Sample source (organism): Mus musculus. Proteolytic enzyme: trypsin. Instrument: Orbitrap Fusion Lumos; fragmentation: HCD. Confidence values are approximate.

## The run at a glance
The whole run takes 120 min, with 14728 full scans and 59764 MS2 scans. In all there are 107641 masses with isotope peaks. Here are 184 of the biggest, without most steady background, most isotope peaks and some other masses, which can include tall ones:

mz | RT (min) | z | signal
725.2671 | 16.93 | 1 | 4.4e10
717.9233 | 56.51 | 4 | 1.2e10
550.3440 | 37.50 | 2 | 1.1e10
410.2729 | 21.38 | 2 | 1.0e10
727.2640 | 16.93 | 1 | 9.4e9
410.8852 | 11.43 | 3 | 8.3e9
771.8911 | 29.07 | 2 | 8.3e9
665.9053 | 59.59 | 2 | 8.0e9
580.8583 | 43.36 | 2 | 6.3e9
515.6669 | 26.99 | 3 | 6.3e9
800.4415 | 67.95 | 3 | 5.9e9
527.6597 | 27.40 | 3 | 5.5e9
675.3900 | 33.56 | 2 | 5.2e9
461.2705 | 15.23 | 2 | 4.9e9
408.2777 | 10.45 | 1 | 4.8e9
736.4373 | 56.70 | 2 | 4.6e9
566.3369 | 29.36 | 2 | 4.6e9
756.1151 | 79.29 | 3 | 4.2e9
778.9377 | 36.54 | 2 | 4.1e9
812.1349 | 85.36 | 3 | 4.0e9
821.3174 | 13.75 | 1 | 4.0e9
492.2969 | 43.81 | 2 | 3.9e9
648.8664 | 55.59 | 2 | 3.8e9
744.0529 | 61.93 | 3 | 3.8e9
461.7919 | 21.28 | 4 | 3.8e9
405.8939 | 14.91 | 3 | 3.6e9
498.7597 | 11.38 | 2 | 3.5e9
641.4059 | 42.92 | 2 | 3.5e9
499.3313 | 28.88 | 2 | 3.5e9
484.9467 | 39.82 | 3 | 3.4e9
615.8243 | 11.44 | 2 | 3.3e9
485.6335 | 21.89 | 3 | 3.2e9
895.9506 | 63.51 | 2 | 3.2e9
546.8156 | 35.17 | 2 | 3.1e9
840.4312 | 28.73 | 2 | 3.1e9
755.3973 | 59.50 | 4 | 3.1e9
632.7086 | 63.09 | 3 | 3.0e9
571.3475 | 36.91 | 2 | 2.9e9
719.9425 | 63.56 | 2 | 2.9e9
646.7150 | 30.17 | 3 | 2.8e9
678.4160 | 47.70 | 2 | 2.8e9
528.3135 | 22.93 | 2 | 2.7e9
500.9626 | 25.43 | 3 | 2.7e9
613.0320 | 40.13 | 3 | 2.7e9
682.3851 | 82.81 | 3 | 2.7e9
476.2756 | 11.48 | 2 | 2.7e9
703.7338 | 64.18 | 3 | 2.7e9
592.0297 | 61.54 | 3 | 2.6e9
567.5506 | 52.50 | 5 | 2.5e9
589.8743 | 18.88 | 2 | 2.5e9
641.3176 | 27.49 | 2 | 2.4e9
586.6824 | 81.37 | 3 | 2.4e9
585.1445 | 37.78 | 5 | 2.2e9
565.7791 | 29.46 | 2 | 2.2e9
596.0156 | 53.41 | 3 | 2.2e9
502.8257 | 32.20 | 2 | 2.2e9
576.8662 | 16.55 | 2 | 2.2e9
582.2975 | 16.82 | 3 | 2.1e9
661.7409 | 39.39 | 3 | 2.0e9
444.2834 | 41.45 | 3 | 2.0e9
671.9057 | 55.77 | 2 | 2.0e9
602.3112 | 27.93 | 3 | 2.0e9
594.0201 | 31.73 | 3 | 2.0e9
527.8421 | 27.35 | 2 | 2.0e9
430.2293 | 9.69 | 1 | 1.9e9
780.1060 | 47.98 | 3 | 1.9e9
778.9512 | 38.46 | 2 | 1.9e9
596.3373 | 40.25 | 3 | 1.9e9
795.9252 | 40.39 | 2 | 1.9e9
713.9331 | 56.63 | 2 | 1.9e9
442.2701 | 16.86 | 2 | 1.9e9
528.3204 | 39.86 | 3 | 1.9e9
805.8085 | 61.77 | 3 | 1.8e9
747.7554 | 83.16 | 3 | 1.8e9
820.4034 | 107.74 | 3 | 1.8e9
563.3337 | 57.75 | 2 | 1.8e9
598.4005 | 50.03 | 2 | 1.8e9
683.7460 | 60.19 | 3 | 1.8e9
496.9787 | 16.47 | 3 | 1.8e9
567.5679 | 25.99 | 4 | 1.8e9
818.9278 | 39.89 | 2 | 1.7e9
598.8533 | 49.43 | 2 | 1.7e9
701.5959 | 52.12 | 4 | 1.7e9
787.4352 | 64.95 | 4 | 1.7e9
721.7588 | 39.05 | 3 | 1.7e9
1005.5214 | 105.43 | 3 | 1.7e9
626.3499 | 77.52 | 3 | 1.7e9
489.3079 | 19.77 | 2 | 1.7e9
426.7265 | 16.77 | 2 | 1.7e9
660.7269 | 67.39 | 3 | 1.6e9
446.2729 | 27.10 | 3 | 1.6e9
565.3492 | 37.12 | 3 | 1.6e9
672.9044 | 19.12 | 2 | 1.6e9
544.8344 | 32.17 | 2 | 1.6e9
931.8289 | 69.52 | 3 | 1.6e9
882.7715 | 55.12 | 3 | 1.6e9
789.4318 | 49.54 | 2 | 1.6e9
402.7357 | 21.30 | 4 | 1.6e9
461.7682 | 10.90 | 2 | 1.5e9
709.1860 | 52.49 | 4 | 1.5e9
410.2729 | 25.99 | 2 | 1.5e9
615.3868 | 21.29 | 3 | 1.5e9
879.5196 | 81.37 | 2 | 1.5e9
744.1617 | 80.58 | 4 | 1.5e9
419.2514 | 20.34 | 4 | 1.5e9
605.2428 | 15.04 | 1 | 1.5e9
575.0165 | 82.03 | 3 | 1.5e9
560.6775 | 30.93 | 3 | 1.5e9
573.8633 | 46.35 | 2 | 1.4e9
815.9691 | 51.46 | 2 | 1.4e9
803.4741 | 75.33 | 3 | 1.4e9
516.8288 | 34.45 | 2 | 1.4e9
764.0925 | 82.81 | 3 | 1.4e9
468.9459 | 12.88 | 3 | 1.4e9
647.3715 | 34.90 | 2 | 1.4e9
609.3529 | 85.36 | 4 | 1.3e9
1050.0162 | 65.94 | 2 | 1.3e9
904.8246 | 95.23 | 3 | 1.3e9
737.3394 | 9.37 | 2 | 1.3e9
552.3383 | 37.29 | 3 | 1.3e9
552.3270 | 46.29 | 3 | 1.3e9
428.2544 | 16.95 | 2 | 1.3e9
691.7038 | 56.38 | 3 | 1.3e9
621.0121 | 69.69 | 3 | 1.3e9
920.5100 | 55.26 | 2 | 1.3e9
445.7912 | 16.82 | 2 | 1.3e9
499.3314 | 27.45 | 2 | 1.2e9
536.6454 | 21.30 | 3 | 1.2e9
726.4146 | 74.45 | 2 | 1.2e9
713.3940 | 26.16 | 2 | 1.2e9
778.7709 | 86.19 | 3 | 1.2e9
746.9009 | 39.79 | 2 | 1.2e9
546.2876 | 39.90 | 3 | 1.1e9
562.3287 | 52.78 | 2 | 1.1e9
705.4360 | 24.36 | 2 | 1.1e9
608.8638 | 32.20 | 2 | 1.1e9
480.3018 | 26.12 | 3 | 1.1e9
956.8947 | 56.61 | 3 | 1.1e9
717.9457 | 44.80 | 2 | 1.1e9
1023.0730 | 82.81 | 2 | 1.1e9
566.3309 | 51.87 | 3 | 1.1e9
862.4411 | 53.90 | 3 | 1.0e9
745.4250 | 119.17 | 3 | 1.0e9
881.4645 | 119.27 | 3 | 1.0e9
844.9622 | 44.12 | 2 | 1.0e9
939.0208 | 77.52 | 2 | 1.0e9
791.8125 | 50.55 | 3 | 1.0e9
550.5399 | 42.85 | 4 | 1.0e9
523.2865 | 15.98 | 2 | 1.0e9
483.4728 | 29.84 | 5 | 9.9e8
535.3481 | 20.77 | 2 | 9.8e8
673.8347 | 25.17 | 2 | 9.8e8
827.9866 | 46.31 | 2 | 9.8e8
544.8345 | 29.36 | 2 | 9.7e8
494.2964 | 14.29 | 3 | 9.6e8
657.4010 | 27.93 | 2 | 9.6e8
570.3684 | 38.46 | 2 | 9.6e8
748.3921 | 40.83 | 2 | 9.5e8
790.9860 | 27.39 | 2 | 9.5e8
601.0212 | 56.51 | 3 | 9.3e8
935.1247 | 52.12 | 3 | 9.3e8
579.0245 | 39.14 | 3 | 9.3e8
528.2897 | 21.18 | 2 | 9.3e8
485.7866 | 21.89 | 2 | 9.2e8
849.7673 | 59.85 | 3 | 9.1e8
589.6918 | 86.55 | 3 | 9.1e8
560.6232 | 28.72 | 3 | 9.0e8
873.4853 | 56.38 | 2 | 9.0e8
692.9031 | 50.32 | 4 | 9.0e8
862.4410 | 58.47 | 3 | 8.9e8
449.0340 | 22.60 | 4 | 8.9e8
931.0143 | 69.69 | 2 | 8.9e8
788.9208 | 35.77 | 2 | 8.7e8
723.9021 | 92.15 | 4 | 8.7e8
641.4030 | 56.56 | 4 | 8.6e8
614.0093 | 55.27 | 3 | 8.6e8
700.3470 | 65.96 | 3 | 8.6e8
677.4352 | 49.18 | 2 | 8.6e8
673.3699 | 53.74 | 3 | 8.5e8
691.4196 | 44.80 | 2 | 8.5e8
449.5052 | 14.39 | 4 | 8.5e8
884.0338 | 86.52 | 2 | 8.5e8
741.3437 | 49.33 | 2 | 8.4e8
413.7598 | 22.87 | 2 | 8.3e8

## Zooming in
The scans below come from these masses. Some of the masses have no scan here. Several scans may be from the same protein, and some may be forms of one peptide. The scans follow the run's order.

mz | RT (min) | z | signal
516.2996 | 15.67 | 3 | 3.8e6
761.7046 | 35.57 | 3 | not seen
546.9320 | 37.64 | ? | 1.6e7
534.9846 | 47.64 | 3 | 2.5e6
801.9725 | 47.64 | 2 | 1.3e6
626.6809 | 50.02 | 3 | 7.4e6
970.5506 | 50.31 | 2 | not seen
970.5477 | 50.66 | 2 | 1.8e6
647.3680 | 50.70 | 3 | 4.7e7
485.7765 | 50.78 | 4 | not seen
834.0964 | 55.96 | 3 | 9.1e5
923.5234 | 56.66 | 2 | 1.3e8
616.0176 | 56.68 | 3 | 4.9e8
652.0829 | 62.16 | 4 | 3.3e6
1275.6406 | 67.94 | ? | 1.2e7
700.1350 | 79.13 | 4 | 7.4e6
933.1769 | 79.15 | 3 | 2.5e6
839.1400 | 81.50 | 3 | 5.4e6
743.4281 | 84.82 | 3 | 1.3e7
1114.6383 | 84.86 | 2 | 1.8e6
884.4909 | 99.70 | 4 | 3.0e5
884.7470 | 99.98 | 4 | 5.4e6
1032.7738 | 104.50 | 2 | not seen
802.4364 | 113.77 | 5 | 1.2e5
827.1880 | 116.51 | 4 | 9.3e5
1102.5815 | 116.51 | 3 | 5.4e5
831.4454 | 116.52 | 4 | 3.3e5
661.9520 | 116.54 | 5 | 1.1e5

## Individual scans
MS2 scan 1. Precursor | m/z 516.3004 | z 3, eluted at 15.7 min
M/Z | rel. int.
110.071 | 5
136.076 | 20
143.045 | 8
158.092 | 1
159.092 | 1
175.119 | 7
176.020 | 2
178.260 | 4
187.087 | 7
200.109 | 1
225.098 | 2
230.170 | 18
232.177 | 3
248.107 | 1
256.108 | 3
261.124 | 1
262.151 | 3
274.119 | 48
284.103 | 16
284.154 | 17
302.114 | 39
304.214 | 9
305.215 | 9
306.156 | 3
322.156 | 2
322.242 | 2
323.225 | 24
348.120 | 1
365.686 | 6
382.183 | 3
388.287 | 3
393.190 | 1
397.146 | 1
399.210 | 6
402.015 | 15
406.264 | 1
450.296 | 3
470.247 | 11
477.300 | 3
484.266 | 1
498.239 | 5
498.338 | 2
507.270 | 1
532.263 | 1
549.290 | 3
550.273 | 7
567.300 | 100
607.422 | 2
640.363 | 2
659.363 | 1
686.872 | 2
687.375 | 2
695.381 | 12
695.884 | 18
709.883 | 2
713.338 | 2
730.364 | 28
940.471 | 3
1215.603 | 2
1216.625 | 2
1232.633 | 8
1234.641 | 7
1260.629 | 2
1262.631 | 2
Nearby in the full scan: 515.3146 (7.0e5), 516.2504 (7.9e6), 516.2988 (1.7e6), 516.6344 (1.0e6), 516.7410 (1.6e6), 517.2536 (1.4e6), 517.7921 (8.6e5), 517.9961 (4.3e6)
Peaks accounted for: {"136.08": "imm(Y)", "158.09": "y1-NH3", "175.12": "y1", "304.21": "y2²⁺", "305.22": "cleaved tag", "406.26": "b1", "477.30": "b2", "607.42": "y2", "640.36": "b3", "940.47": "b6"}
Ranked matches:
1. (tmtpro)-TAYANDK(tmtpro)R (prob. 45%)

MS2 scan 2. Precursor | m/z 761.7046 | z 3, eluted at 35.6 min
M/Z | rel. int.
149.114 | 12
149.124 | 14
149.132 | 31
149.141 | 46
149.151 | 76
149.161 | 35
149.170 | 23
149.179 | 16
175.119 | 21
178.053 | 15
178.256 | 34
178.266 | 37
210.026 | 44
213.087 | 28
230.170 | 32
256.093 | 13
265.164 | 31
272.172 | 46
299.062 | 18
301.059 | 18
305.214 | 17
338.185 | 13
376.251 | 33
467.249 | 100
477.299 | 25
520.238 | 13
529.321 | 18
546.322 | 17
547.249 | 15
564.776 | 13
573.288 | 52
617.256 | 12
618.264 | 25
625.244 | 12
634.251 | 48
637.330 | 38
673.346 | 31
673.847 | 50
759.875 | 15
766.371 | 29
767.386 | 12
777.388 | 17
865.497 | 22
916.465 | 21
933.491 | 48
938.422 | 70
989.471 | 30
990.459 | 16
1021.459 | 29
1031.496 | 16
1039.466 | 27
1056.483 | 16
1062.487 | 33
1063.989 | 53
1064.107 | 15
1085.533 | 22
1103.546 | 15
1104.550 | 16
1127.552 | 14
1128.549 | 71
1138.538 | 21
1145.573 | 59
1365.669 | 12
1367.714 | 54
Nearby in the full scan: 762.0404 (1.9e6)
Peaks accounted for: {"175.12": "y1", "213.09": "int. PD", "265.16": "y4²⁺", "272.17": "y2", "305.21": "cleaved tag", "376.25": "b1", "467.25": "y7²⁺", "477.30": "b2", "529.32": "y4", "564.78": "y9-NH3²⁺", "573.29": "y9²⁺", "617.26": "int. PDFQE", "637.33": "b3", "673.35": "y11²⁺", "673.85": "y11²⁺ isotope", "766.37": "b4", "916.47": "y7-NH3", "933.49": "y7", "938.42": "b6", "1021.46": "b7-H2O", "1031.50": "y8-NH3", "1039.47": "b7", "1127.55": "y9-H2O", "1128.55": "y9-NH3", "1138.54": "b8", "1145.57": "y9"}
Ranked matches:
1. (tmtpro)-ATC(cam)EGDTVPDFQETRPR (prob. 99%)

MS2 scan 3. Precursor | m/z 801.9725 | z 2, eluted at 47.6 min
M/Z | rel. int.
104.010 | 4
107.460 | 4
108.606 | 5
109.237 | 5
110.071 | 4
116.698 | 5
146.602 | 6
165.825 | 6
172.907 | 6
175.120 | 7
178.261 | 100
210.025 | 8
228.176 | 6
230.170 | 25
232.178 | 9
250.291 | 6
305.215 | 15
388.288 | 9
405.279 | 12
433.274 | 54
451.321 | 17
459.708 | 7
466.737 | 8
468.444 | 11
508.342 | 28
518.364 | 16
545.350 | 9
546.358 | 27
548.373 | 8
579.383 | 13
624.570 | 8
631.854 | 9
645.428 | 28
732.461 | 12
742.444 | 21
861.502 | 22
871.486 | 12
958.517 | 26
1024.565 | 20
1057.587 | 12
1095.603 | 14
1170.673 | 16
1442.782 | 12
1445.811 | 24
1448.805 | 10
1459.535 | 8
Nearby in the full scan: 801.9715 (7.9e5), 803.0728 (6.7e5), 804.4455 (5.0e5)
Peaks accounted for: {"305.22": "cleaved tag", "405.28": "a1", "433.27": "b1", "451.32": "y1", "508.34": "y2", "518.36": "a2", "546.36": "b2", "579.38": "y3", "645.43": "b3", "732.46": "b4", "742.44": "y4", "861.50": "b5", "871.49": "y5", "958.52": "y6", "1024.57": "b6", "1057.59": "y7", "1095.60": "b7", "1170.67": "y8"}
Ranked matches:
1. (tmtpro)-QIVSEYAGK(tmtpro) (prob. 99%)

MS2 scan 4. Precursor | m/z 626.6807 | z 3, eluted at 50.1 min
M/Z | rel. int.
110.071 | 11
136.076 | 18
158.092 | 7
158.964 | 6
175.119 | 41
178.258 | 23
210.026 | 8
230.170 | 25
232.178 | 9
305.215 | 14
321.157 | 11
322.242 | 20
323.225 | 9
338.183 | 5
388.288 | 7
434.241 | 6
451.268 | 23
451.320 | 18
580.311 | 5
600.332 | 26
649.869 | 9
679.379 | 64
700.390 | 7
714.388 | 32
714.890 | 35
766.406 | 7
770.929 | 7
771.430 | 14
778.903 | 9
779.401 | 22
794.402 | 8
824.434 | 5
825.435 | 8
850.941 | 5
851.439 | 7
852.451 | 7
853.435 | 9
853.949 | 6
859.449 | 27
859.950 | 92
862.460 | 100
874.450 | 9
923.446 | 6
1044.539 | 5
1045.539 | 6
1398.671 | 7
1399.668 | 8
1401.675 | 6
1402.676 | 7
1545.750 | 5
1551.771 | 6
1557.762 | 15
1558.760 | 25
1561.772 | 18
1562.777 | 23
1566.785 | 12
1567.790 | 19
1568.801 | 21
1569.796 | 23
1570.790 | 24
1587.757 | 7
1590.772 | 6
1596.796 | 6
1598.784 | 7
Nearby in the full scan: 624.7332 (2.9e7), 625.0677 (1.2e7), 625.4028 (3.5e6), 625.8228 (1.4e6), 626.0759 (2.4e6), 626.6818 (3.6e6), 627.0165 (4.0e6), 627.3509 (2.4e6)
Peaks accounted for: {"136.08": "imm(Y)", "158.09": "y1-NH3", "175.12": "y1", "305.22": "cleaved tag", "321.16": "y2-NH3", "338.18": "y2", "434.24": "y3-NH3", "451.27": "y3", "580.31": "y4", "600.33": "b4²⁺", "649.87": "b5²⁺", "679.38": "y5", "714.39": "b6²⁺", "714.89": "b6²⁺ isotope", "770.93": "b7²⁺", "771.43": "b7²⁺ isotope", "794.40": "y6", "923.45": "y7"}
Ranked matches:
1. (tmtpro)-W(diox)K(tmtpro)EDVELYR (prob. 90%)

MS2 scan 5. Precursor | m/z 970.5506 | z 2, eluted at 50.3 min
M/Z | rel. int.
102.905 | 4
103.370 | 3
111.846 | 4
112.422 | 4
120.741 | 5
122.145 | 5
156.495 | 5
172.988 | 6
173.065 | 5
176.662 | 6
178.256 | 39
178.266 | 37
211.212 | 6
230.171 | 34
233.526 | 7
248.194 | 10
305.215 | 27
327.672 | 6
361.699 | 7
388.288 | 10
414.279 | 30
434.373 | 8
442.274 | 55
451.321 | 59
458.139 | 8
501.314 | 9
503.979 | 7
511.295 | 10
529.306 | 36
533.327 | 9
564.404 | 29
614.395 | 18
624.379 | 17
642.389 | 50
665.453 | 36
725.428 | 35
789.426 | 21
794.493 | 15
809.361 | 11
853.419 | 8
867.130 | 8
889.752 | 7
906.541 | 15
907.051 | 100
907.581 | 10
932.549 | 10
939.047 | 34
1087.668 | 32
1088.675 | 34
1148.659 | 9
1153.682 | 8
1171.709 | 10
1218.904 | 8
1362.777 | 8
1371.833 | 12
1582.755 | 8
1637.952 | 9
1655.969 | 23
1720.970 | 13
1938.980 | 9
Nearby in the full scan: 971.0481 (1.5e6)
Peaks accounted for: {"305.22": "cleaved tag", "414.28": "a1", "442.27": "b1", "451.32": "y1", "501.31": "a2", "511.30": "b2-H2O", "529.31": "b2", "564.40": "y2", "614.40": "a3", "624.38": "b3-H2O", "642.39": "b3", "665.45": "y3", "725.43": "b4-CH4SO", "789.43": "b4", "794.49": "y4", "907.58": "y5", "1087.67": "y7-CH4SO", "1088.68": "y7-CH4SO isotope"}
Ranked matches:
1. (tmtpro)-HSLM(ox)PM(ox)LETLK(tmtpro) (prob. 99%)

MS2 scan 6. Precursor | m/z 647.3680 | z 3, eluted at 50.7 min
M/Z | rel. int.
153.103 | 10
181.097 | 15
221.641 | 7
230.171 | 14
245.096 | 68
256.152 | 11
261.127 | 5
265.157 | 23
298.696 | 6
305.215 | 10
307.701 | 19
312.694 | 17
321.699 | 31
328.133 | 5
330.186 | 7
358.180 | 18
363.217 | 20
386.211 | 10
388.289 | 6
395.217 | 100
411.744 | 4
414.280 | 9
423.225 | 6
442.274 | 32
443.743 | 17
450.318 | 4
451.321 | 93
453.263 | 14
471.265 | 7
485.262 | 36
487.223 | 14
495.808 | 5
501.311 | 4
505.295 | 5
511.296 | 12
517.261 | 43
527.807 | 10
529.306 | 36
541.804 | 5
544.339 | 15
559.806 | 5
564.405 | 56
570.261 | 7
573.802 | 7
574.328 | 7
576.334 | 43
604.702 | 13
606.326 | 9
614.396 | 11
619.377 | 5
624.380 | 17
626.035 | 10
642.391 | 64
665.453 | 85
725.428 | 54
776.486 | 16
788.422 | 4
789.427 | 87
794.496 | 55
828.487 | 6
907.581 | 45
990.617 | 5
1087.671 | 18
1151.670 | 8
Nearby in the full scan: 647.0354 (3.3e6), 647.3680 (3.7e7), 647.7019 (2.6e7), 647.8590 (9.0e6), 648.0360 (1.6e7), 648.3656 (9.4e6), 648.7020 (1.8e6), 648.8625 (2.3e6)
Same neutral mass as scan 5, at another charge and at about the same time. The peaks in common include that scan's b2, b3, b4, y1, y2, y3, y4 and y5.
Peaks accounted for: {"221.64": "b1²⁺", "245.10": "int. M(ox)P", "256.15": "b2-H2O²⁺", "261.13": "int. LM(ox)", "265.16": "b2²⁺", "305.22": "cleaved tag", "312.69": "b3-H2O²⁺", "321.70": "b3²⁺", "358.18": "int. LM(ox)P", "386.21": "b4-H2O²⁺", "395.22": "b4²⁺", "414.28": "a1", "442.27": "b1", "443.74": "b5²⁺", "451.32": "y1", "471.27": "y9³⁺", "487.22": "int. PM(ox)LE", "501.31": "a2", "511.30": "b2-H2O", "517.26": "b6²⁺", "527.81": "y6²⁺", "529.31": "b2", "544.34": "y7-CH4SO²⁺", "564.41": "y2", "573.80": "b7²⁺", "576.33": "y7²⁺", "614.40": "a3", "624.38": "b3-H2O", "626.04": "parent-CH4SO³⁺", "642.39": "b3", "665.45": "y3", "725.43": "b4-CH4SO", "776.49": "y4-H2O", "789.43": "b4", "794.50": "y4", "907.58": "y5", "990.62": "y6-CH4SO", "1087.67": "y7-CH4SO", "1151.67": "y7"}
Ranked matches:
1. (tmtpro)-HSLM(ox)PM(ox)LETLK(tmtpro) (prob. 99%)

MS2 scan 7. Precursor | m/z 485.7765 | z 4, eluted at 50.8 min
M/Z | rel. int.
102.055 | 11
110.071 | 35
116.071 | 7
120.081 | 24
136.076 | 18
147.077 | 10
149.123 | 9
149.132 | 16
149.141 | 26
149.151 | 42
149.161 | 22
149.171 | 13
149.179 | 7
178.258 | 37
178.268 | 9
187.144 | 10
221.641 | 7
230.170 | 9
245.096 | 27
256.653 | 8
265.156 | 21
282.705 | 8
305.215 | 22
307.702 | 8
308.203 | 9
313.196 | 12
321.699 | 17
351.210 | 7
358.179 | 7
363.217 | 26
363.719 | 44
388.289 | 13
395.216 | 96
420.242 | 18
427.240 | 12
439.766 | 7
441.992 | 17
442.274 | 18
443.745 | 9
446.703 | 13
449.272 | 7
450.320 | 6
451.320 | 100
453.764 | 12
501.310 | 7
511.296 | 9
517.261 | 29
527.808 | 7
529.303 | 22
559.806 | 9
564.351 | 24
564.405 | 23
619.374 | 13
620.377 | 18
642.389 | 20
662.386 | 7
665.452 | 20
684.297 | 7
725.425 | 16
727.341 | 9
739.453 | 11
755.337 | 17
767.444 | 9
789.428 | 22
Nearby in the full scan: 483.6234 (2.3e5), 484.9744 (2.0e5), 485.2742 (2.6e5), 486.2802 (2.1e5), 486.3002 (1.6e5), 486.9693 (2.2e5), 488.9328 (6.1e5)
The same neutral mass as scan 6, at another charge and at about the same time. Shared peaks include that scan's b4, b4²⁺, b5²⁺, b6²⁺, y1, y2, y3 and y6²⁺.
Peaks accounted for: {"102.06": "imm(E)", "110.07": "imm(H)", "221.64": "b1²⁺", "245.10": "int. M(ox)P", "265.16": "b2²⁺", "282.71": "y2²⁺", "305.22": "cleaved tag", "321.70": "b3²⁺", "358.18": "int. LM(ox)P", "395.22": "b4²⁺", "442.27": "b1", "443.75": "b5²⁺", "451.32": "y1", "501.31": "a2", "511.30": "b2-H2O", "517.26": "b6²⁺", "527.81": "y6²⁺", "529.30": "b2", "564.41": "y2", "642.39": "b3", "665.45": "y3", "725.43": "b4-CH4SO", "789.43": "b4"}
Ranked matches:
1. (tmtpro)-HSLM(ox)PM(ox)LETLK(tmtpro) (prob. 99%)

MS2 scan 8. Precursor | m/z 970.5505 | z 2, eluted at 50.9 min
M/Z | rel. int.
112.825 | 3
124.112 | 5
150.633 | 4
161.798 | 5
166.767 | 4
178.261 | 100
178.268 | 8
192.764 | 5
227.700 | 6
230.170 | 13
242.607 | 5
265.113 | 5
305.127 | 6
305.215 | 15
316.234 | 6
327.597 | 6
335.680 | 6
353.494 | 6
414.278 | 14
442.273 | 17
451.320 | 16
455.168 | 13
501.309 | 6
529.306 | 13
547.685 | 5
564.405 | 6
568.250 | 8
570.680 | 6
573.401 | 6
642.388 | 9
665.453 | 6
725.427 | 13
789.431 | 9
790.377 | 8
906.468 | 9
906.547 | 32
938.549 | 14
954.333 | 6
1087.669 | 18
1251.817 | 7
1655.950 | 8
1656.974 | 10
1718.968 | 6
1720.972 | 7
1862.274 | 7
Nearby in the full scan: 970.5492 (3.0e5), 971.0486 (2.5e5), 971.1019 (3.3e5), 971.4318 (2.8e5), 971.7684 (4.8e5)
The same precursor as scan 5. The peaks in common include that scan's b1, b2, b3, b4, y1, y2 and y3.
Peaks accounted for: {"305.22": "cleaved tag", "414.28": "a1", "442.27": "b1", "451.32": "y1", "501.31": "a2", "529.31": "b2", "564.41": "y2", "642.39": "b3", "665.45": "y3", "725.43": "b4-CH4SO", "789.43": "b4", "938.55": "parent-CH4SO²⁺", "1087.67": "y7-CH4SO"}
Ranked matches:
1. (tmtpro)-HSLM(ox)PM(ox)LETLK(tmtpro) (prob. 99%)

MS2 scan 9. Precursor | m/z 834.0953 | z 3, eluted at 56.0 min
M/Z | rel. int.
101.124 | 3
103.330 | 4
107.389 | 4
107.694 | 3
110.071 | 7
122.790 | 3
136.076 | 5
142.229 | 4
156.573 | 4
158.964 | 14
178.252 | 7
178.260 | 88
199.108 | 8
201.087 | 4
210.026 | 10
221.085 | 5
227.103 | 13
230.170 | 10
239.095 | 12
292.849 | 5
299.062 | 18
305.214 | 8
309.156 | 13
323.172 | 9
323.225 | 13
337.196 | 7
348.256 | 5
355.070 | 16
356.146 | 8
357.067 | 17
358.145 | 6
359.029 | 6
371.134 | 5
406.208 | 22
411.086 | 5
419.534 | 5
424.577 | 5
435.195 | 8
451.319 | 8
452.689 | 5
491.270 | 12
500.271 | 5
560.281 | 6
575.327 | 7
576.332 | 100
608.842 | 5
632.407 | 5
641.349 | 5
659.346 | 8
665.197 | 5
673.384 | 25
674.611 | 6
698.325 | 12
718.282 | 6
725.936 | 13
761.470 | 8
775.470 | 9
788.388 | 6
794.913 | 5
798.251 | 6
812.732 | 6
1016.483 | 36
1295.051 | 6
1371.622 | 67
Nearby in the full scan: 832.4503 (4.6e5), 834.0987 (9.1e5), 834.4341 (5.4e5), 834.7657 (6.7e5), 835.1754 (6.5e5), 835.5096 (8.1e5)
Peaks accounted for: {"305.21": "cleaved tag", "356.15": "int. PEE", "358.15": "int. EPM", "560.28": "y5", "576.33": "b3", "659.35": "y6", "673.38": "b4", "788.39": "y7", "1016.48": "y9", "1371.62": "y12"}
Ranked matches:
1. (tmtpro)-VGDPP(ox)QTLPEEPMEVQGAER picked at isotope +1 (prob. 45%)

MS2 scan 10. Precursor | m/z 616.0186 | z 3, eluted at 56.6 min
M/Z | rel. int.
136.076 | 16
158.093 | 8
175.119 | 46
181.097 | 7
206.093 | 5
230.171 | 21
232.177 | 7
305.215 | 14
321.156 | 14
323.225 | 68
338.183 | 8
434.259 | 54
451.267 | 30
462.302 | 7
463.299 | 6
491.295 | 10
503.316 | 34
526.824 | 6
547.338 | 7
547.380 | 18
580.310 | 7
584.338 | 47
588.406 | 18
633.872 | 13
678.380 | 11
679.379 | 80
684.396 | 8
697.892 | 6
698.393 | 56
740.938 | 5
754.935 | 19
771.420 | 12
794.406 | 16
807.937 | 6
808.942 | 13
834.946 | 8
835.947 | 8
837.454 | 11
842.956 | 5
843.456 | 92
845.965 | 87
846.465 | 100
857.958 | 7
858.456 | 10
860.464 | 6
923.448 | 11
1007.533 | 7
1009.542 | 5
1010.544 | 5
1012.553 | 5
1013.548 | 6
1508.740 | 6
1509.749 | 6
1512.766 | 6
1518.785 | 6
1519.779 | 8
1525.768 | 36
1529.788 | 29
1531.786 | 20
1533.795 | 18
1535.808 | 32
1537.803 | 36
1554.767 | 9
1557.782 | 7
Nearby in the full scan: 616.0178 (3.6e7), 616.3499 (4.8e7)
Relative to scan 4, this peptide measures about 31.99 Da lighter. The peaks in common include that scan's y1, y2, y3, y4, y5, y6 and y7. Shifted by that mass, divided by the ion's charge: scan 4's b4²⁺ to 584.34, b5²⁺ to 633.87, b6²⁺ to 698.39, b7²⁺ to 754.94.
Peaks accounted for: {"136.08": "imm(Y)", "158.09": "y1-NH3", "175.12": "y1", "305.22": "cleaved tag", "321.16": "y2-NH3", "338.18": "y2", "451.27": "y3", "462.30": "b2²⁺", "463.30": "a1", "491.30": "b1", "526.82": "b3²⁺", "580.31": "y4", "584.34": "b4²⁺", "633.87": "b5²⁺", "678.38": "y8²⁺", "679.38": "y5", "698.39": "b6²⁺", "754.94": "b7²⁺", "794.41": "y6", "923.45": "y7"}
Ranked matches:
1. (tmtpro)-WK(tmtpro)EDVELYR (prob. 99%)

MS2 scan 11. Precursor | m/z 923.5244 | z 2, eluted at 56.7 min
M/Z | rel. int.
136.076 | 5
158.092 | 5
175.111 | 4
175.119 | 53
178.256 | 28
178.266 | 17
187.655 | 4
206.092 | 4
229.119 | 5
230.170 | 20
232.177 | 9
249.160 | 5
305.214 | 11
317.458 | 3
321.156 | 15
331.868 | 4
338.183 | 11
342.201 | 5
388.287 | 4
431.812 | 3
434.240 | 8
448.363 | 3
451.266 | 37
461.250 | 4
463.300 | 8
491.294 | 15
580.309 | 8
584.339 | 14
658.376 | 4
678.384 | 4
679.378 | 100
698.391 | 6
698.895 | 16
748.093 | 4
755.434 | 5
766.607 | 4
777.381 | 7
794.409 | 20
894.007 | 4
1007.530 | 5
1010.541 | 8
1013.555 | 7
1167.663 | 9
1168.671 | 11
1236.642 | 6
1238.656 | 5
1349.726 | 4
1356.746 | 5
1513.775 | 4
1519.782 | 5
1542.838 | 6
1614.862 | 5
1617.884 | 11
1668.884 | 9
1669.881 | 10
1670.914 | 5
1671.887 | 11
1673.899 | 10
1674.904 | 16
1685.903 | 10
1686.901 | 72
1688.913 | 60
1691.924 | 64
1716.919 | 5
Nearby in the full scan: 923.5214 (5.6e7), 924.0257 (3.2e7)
The same neutral mass as scan 10, in a different charge state and at about the same time. Recurring here: scan 10's b6²⁺, y1, y2, y3, y4, y5, y6 and y8²⁺.
Peaks accounted for: {"136.08": "imm(Y)", "158.09": "y1-NH3", "175.12": "y1", "305.21": "cleaved tag", "321.16": "y2-NH3", "338.18": "y2", "342.20": "int. VEL", "434.24": "y3-NH3", "451.27": "y3", "463.30": "a1", "491.29": "b1", "580.31": "y4", "584.34": "b4²⁺", "678.38": "y8²⁺", "679.38": "y5", "698.39": "b6²⁺", "777.38": "y6-NH3", "794.41": "y6", "1167.66": "b4", "1168.67": "b4 isotope"}
Ranked matches:
1. (tmtpro)-WK(tmtpro)EDVELYR (prob. 99%)

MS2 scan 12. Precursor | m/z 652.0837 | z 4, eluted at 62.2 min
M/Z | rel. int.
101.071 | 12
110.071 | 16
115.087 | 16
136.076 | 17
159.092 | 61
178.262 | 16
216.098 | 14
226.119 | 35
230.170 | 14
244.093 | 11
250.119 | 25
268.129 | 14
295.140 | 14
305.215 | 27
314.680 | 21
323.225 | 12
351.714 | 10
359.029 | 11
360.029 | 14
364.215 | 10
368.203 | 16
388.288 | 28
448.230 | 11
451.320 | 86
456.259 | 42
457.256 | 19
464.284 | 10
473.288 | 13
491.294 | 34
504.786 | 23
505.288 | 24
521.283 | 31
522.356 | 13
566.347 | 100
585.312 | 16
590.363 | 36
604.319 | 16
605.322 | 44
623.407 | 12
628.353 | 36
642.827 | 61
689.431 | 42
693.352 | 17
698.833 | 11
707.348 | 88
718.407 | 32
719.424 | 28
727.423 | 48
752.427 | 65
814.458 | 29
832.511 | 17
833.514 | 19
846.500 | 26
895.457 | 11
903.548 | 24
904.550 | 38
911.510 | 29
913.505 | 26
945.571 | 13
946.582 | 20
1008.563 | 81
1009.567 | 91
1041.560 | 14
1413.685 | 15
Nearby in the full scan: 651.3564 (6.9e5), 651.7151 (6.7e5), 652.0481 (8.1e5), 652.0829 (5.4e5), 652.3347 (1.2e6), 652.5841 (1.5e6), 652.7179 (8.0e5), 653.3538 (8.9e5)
Peaks accounted for: {"101.07": "imm(Q)", "110.07": "imm(H)", "159.09": "imm(W)", "216.10": "int. QS", "226.12": "int. PQ", "244.09": "int. QD", "305.22": "cleaved tag", "314.68": "b2²⁺", "364.22": "b3²⁺", "368.20": "y3-NH3²⁺", "451.32": "y1", "457.26": "b4²⁺", "491.29": "b1", "521.28": "b5²⁺", "566.35": "y2", "585.31": "b6²⁺", "628.35": "b2", "642.83": "b7²⁺", "698.83": "b8-NH3²⁺", "707.35": "b8²⁺", "727.42": "b3", "752.43": "y3", "913.51": "b4", "1041.56": "b5", "1413.69": "b8"}
Ranked matches:
1. (tmtpro)-WHVWQQDEPQSQWDK(tmtpro) (prob. 99%)

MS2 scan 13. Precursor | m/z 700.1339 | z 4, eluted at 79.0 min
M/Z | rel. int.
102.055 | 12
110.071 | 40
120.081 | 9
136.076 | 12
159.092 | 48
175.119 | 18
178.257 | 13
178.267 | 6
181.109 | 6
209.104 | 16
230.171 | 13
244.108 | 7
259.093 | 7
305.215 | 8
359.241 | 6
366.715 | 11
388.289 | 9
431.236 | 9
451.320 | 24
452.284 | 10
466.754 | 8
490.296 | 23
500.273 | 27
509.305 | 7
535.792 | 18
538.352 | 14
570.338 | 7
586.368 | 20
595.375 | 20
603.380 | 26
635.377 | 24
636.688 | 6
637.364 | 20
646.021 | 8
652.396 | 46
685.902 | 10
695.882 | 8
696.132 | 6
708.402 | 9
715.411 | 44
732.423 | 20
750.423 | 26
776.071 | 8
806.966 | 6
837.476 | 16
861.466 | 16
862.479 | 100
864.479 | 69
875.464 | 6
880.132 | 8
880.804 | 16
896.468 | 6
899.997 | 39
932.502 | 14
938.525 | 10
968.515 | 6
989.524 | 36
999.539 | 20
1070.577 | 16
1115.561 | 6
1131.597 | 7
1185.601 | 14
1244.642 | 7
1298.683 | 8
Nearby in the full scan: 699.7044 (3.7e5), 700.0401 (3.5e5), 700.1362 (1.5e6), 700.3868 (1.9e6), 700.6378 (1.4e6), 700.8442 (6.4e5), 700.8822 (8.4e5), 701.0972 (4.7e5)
Peaks accounted for: {"102.06": "imm(E)", "110.07": "imm(H)", "120.08": "imm(F)", "175.12": "y1", "181.11": "int. AH-CO", "209.10": "int. AH", "305.22": "cleaved tag", "359.24": "y3", "452.28": "b1", "500.27": "y8²⁺", "509.31": "b2", "535.79": "y9²⁺", "586.37": "y5", "635.38": "b6²⁺", "637.36": "b3", "646.02": "b12³⁺", "685.90": "b7²⁺", "695.88": "parent-NH3⁴⁺", "696.13": "parent-NH3⁴⁺ isotope", "708.40": "b4", "715.41": "y6", "750.42": "b8²⁺", "776.07": "b15³⁺", "806.97": "b9²⁺", "862.48": "y7", "864.48": "b10²⁺", "900.00": "b11²⁺", "999.54": "y8", "1070.58": "y9", "1185.60": "y10", "1298.68": "y11"}
Ranked matches:
1. (tmtpro)-FGQAEK(tmtpro)TELDAHFENLLAR (prob. 99%)

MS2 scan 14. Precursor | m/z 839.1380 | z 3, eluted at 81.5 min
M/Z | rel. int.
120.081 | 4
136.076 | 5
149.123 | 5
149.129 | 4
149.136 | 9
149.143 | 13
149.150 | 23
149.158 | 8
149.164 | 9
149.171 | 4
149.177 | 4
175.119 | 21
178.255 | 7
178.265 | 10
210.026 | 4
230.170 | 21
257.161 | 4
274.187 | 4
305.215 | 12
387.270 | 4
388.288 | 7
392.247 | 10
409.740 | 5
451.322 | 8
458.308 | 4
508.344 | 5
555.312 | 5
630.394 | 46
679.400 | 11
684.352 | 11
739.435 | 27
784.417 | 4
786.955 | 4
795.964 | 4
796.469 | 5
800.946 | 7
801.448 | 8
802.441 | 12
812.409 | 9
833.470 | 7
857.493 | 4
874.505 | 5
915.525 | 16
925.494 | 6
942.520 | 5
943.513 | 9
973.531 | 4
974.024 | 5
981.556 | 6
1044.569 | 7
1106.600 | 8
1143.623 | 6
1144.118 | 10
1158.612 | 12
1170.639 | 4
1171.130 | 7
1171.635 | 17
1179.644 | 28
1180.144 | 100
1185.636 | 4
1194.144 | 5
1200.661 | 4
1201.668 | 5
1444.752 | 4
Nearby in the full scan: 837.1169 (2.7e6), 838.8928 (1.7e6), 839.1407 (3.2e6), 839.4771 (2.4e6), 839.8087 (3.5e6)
Peaks accounted for: {"136.08": "imm(Y)", "175.12": "y1", "257.16": "y2-NH3", "274.19": "y2", "305.22": "cleaved tag", "387.27": "y3", "392.25": "b1", "458.31": "y4", "555.31": "b2", "630.39": "y6", "679.40": "b6²⁺", "684.35": "b3", "784.42": "a4", "786.96": "y12-H2O²⁺", "795.96": "y12²⁺", "796.47": "y12²⁺ isotope", "800.95": "b8²⁺", "801.45": "b8²⁺ isotope", "802.44": "y8", "812.41": "b4", "833.47": "parent-NH3³⁺", "857.49": "b9²⁺", "915.53": "y9", "925.49": "b5", "943.51": "b11²⁺", "1044.57": "y10", "1158.61": "y11"}
Ranked matches:
1. (tmtpro)-SYEQLK(tmtpro)NELGDATAIVR (prob. 99%)

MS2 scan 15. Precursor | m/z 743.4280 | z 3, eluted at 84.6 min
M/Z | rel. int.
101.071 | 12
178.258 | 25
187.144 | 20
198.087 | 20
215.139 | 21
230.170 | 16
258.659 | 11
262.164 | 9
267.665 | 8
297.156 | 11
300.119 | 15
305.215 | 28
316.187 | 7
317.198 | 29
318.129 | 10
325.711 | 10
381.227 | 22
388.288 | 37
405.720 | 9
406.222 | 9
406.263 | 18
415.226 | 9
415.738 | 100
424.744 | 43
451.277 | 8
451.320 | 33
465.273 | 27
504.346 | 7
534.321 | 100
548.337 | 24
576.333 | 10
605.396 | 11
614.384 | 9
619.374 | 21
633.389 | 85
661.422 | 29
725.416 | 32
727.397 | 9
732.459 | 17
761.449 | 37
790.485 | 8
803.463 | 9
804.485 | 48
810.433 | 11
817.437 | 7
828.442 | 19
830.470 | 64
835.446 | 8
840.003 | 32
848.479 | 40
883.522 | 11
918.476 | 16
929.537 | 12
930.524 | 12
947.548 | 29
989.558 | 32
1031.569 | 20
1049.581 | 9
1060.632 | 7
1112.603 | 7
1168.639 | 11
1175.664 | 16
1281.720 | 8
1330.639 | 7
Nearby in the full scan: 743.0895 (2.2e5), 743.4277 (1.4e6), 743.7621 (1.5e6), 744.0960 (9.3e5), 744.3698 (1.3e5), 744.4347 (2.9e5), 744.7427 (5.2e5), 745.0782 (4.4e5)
Peaks accounted for: {"101.07": "imm(Q)", "215.14": "y2-H2O", "300.12": "int. SET-H2O", "305.22": "cleaved tag", "316.19": "y3-H2O", "318.13": "int. SET", "406.26": "b1", "504.35": "int. K(tmtpro)A", "534.32": "b2", "548.34": "int. DK(tmtpro)", "605.40": "a3", "619.37": "int. DK(tmtpro)A", "633.39": "b3", "661.42": "int. IDK(tmtpro)", "725.42": "y11-H2O²⁺", "732.46": "int. IDK(tmtpro)A", "761.45": "b4", "804.49": "b9²⁺", "830.47": "b5-H2O", "840.00": "b10²⁺", "848.48": "b5", "883.52": "b11²⁺", "929.54": "b6-H2O", "930.52": "b6-NH3", "947.55": "b6", "989.56": "b13-H2O²⁺", "1060.63": "b7", "1168.64": "y8", "1175.66": "b8", "1281.72": "y9"}
Ranked matches:
1. (tmtpro)-TQVQSVIDK(tmtpro)ASETLT (prob. 99%)

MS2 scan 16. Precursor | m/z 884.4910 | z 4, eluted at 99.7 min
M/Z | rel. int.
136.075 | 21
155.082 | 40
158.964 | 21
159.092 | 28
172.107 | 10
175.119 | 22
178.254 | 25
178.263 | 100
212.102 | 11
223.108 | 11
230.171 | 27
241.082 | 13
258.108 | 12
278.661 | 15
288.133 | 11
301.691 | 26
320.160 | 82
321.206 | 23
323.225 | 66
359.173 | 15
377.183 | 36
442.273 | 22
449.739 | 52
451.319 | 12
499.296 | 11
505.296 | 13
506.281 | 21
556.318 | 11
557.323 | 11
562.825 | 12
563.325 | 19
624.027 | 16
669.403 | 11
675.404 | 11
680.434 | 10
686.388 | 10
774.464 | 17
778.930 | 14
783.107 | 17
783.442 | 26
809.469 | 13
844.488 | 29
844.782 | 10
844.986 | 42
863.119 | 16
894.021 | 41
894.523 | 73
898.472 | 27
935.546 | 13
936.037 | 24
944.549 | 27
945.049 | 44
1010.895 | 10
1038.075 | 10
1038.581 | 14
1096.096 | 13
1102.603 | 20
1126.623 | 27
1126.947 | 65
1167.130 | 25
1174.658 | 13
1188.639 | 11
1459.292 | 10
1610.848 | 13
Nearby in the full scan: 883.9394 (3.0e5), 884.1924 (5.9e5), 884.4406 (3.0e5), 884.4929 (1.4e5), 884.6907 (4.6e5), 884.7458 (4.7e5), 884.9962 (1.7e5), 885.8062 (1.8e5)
Peaks accounted for: {"175.12": "y1", "301.69": "y5²⁺", "505.30": "b2", "675.40": "b4", "774.46": "b5", "778.93": "y14²⁺", "783.11": "y19³⁺", "783.44": "y19³⁺ isotope", "1010.90": "y26³⁺", "1038.58": "b15²⁺", "1188.64": "b9", "1459.29": "y25²⁺"}
Ranked matches:
1. (tmtpro)-AEIGVIEGDK(tmtpro)EAASPGLMTVLQDTLGRR (prob. 90%)

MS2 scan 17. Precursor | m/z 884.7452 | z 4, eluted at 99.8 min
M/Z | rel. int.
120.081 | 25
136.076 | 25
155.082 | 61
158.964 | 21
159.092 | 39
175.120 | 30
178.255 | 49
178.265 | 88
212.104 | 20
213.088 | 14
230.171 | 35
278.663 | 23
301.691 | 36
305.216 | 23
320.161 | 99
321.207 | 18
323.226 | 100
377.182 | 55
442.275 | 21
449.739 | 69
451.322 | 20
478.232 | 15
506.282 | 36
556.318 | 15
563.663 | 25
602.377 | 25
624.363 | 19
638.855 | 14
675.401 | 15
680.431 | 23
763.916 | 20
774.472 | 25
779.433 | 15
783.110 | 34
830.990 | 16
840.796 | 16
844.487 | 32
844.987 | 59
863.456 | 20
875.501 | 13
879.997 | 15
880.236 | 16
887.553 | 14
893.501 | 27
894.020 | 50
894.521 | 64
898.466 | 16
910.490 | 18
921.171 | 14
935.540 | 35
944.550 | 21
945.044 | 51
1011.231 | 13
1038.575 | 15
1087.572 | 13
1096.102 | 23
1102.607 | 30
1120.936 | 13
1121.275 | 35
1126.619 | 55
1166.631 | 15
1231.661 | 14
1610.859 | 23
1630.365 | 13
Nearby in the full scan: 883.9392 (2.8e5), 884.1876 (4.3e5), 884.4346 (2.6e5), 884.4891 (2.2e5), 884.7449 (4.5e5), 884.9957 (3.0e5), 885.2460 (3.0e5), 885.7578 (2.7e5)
Peaks accounted for: {"175.12": "y1", "301.69": "y5²⁺", "305.22": "cleaved tag", "602.38": "y5", "675.40": "b4", "774.47": "b5", "783.11": "y19³⁺", "875.50": "b11²⁺", "880.00": "parent-H2O⁴⁺", "880.24": "parent-NH3⁴⁺", "887.55": "b6", "893.50": "y17²⁺", "921.17": "y23³⁺", "1038.58": "b15²⁺", "1231.66": "y20²⁺"}
Ranked matches:
1. (tmtpro)-AEIGVIEGDK(tmtpro)EAASPGLMTVLQDTLGRR picked at isotope +1 (prob. 90%)

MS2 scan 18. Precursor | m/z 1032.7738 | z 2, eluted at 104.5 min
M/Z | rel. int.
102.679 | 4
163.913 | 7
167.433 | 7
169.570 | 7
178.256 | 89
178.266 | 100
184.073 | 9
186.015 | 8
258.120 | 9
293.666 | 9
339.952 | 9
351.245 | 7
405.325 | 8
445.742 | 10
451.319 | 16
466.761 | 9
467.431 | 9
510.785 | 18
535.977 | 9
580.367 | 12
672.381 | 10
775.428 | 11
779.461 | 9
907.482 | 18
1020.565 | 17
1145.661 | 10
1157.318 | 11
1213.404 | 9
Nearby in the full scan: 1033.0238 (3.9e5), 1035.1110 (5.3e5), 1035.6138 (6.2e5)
Peaks accounted for: -
Ranked matches: none found

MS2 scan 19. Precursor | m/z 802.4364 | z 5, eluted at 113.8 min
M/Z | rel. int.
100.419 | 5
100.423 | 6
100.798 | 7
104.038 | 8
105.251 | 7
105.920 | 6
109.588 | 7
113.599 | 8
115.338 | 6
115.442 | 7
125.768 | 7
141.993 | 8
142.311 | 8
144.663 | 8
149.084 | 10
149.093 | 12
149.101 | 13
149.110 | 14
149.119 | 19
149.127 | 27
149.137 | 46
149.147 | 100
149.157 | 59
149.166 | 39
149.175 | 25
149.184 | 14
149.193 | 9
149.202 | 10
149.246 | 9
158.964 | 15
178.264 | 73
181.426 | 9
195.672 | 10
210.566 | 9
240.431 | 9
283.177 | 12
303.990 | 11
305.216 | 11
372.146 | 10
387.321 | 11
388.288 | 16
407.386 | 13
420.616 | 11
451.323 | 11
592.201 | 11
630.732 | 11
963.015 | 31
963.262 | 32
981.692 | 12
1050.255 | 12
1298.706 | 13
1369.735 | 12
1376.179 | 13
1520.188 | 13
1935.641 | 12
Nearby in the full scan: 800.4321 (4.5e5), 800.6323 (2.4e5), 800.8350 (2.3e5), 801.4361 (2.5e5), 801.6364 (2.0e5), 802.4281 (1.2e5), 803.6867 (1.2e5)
Peaks accounted for: -
Ranked matches: unknown

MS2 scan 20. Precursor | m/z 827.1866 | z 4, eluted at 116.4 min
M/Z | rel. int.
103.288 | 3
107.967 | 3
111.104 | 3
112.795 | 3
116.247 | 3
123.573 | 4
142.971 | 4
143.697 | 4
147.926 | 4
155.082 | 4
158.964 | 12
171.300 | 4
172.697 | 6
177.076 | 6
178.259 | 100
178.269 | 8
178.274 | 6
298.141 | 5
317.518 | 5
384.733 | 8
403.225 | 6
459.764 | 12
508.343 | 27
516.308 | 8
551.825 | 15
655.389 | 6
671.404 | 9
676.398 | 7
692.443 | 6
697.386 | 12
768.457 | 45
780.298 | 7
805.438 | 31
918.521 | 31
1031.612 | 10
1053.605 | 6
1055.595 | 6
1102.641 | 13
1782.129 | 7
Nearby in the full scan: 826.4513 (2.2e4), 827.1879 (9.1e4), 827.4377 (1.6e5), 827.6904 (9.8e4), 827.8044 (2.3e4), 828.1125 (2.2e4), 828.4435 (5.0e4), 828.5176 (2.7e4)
Peaks accounted for: {"155.08": "int. GP", "384.73": "y4²⁺", "508.34": "y2", "671.40": "y3", "676.40": "b4", "768.46": "y4", "805.44": "b5", "918.52": "b6", "1031.61": "b7", "1053.61": "y7", "1102.64": "b8"}
Ranked matches:
1. (tmtpro)-VTNGELLAQYMAEAASELGPSTPYGK(tmtpro) (prob. 90%)

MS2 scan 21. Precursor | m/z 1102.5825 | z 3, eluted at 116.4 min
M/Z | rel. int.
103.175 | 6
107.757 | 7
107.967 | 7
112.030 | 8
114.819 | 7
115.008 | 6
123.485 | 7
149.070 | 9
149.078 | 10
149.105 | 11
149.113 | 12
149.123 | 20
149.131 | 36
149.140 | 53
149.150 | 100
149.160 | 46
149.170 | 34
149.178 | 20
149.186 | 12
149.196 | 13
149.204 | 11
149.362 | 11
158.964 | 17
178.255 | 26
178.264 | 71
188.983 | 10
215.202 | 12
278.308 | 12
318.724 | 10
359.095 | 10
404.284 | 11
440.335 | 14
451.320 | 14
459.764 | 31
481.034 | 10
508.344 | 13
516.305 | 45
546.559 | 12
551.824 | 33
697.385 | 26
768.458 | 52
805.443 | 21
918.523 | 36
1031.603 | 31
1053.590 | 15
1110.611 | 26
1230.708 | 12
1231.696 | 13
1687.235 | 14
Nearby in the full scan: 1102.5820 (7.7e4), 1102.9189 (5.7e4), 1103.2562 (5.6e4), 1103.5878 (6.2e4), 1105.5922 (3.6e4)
The same neutral mass as scan 20, at another charge and at about the same time. Shared peaks include that scan's b5, b6, b7, y2, y4 and y7.
Peaks accounted for: {"404.28": "b1", "451.32": "y1", "508.34": "y2", "768.46": "y4", "805.44": "b5", "918.52": "b6", "1031.60": "b7", "1053.59": "y7", "1110.61": "y8", "1230.71": "b9"}
Ranked matches:
1. (tmtpro)-VTNGELLAQYMAEAASELGPSTPYGK(tmtpro) (prob. 90%)

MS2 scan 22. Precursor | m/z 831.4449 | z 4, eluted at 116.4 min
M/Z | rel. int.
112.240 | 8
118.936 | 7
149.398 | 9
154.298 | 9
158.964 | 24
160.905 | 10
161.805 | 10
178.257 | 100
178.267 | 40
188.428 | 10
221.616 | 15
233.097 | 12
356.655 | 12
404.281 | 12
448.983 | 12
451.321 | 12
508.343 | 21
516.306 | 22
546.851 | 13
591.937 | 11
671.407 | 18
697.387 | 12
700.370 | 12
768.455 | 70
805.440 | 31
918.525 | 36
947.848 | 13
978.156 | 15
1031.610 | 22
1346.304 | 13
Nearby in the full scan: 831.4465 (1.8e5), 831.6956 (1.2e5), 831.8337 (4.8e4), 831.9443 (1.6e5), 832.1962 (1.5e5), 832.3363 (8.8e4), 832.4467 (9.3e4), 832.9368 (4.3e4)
Peaks accounted for: {"404.28": "b1", "451.32": "y1", "508.34": "y2", "671.41": "y3", "768.46": "y4", "805.44": "b5", "918.53": "b6", "1031.61": "b7"}
Ranked matches:
1. (tmtpro)-VTNGELLAQYM(ox)AEAASELGPSTPYGK(tmtpro) picked at isotope +1 (prob. 80%)
2. (tmtpro)-VTNGELLAQYMAEAASELGP(ox)STPYGK(tmtpro) picked at isotope +1 (prob. 10%)
Too few site-determining ions to place the modification firmly.

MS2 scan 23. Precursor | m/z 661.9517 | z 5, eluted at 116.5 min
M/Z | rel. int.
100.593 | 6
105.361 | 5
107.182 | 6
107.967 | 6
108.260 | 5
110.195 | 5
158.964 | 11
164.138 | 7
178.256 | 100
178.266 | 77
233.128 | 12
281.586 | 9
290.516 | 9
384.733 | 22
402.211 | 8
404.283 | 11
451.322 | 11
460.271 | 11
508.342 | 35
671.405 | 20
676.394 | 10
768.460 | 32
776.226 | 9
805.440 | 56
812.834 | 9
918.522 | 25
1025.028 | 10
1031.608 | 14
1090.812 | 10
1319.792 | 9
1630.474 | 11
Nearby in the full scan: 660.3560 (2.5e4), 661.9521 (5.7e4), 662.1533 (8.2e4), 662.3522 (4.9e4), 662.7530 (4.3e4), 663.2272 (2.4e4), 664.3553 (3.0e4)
Same neutral mass as scan 21, in a different charge state and at about the same time. Recurring here: that scan's b1, b5, b6, b7, y1, y2 and y4.
Peaks accounted for: {"384.73": "y4²⁺", "404.28": "b1", "451.32": "y1", "508.34": "y2", "671.41": "y3", "676.39": "b4", "768.46": "y4", "805.44": "b5", "918.52": "b6", "1031.61": "b7"}
Ranked matches:
1. (tmtpro)-VTNGELLAQYMAEAASELGPSTPYGK(tmtpro) (prob. 90%)

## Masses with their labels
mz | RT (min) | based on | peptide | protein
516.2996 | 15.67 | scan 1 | (tmtpro)-TAYANDK(tmtpro)R (only a guess) | Avil, if the peptide is right
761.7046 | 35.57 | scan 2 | (tmtpro)-ATC(cam)EGDTVPDFQETRPR | a variant or close relative of Sh3glb2
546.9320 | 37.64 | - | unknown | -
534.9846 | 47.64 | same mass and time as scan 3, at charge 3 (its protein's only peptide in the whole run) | (tmtpro)-QIVSEYAGK(tmtpro) | Ccdc93 (rests on one peptide)
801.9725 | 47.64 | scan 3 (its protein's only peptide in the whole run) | (tmtpro)-QIVSEYAGK(tmtpro) | Ccdc93 (rests on one peptide)
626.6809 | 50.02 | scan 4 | (tmtpro)-W(diox)K(tmtpro)EDVELYR | Apoa1
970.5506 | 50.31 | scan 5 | (tmtpro)-HSLM(ox)PM(ox)LETLK(tmtpro) | Apoa1
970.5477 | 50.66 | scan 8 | (tmtpro)-HSLM(ox)PM(ox)LETLK(tmtpro) | Apoa1
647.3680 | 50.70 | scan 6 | (tmtpro)-HSLM(ox)PM(ox)LETLK(tmtpro) | Apoa1
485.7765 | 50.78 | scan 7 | (tmtpro)-HSLM(ox)PM(ox)LETLK(tmtpro) | Apoa1
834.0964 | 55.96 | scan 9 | (tmtpro)-VGDPP(ox)QTLPEEPMEVQGAER picked at isotope +1 (only a guess) | Bag6, if the peptide is right
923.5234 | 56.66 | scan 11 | (tmtpro)-WK(tmtpro)EDVELYR | Apoa1
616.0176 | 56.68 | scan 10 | (tmtpro)-WK(tmtpro)EDVELYR | Apoa1
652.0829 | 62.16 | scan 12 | (tmtpro)-WHVWQQDEPQSQWDK(tmtpro) | Apoa1
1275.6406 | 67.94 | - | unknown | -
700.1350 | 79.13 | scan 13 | (tmtpro)-FGQAEK(tmtpro)TELDAHFENLLAR | Sh3glb2
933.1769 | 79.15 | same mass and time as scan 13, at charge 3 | (tmtpro)-FGQAEK(tmtpro)TELDAHFENLLAR | Sh3glb2
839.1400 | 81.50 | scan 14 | (tmtpro)-SYEQLK(tmtpro)NELGDATAIVR | Avil
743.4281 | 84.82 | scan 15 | (tmtpro)-TQVQSVIDK(tmtpro)ASETLT | Apoa1
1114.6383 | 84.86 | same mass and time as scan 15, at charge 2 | (tmtpro)-TQVQSVIDK(tmtpro)ASETLT | Apoa1
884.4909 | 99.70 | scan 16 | (tmtpro)-AEIGVIEGDK(tmtpro)EAASPGLMTVLQDTLGRR | Avil
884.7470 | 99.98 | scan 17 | (tmtpro)-AEIGVIEGDK(tmtpro)EAASPGLMTVLQDTLGRR picked at isotope +1 | Avil
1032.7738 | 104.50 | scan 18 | unknown | -
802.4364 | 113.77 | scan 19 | unknown | -
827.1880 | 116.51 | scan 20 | (tmtpro)-VTNGELLAQYMAEAASELGPSTPYGK(tmtpro) | Sh3glb2
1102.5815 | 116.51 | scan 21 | (tmtpro)-VTNGELLAQYMAEAASELGPSTPYGK(tmtpro) | Sh3glb2
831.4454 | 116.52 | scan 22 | (tmtpro)-VTNGELLAQYM(ox)AEAASELGPSTPYGK(tmtpro) picked at isotope +1 (site uncertain) | Sh3glb2
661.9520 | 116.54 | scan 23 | (tmtpro)-VTNGELLAQYMAEAASELGPSTPYGK(tmtpro) | Sh3glb2

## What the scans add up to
- Scans 2, 13, 20, 21, 22 and 23: 3 peptides of Endophilin-B2 (Sh3glb2, Q8R3V5) or of its close relatives.
- Scans 4, 5, 6, 7, 8, 10, 11, 12 and 15: 4 peptides of Apolipoprotein A-I (Apoa1, Q00623). These scans cover residues 19-33, 131-139 and 237-262 of its 264 residues.
- Scans 14, 16 and 17: 2 peptides of Advillin (Avil, O88398). These scans cover residues 203-230 and 721-737 of its 819 residues. Scan 1 may belong here too.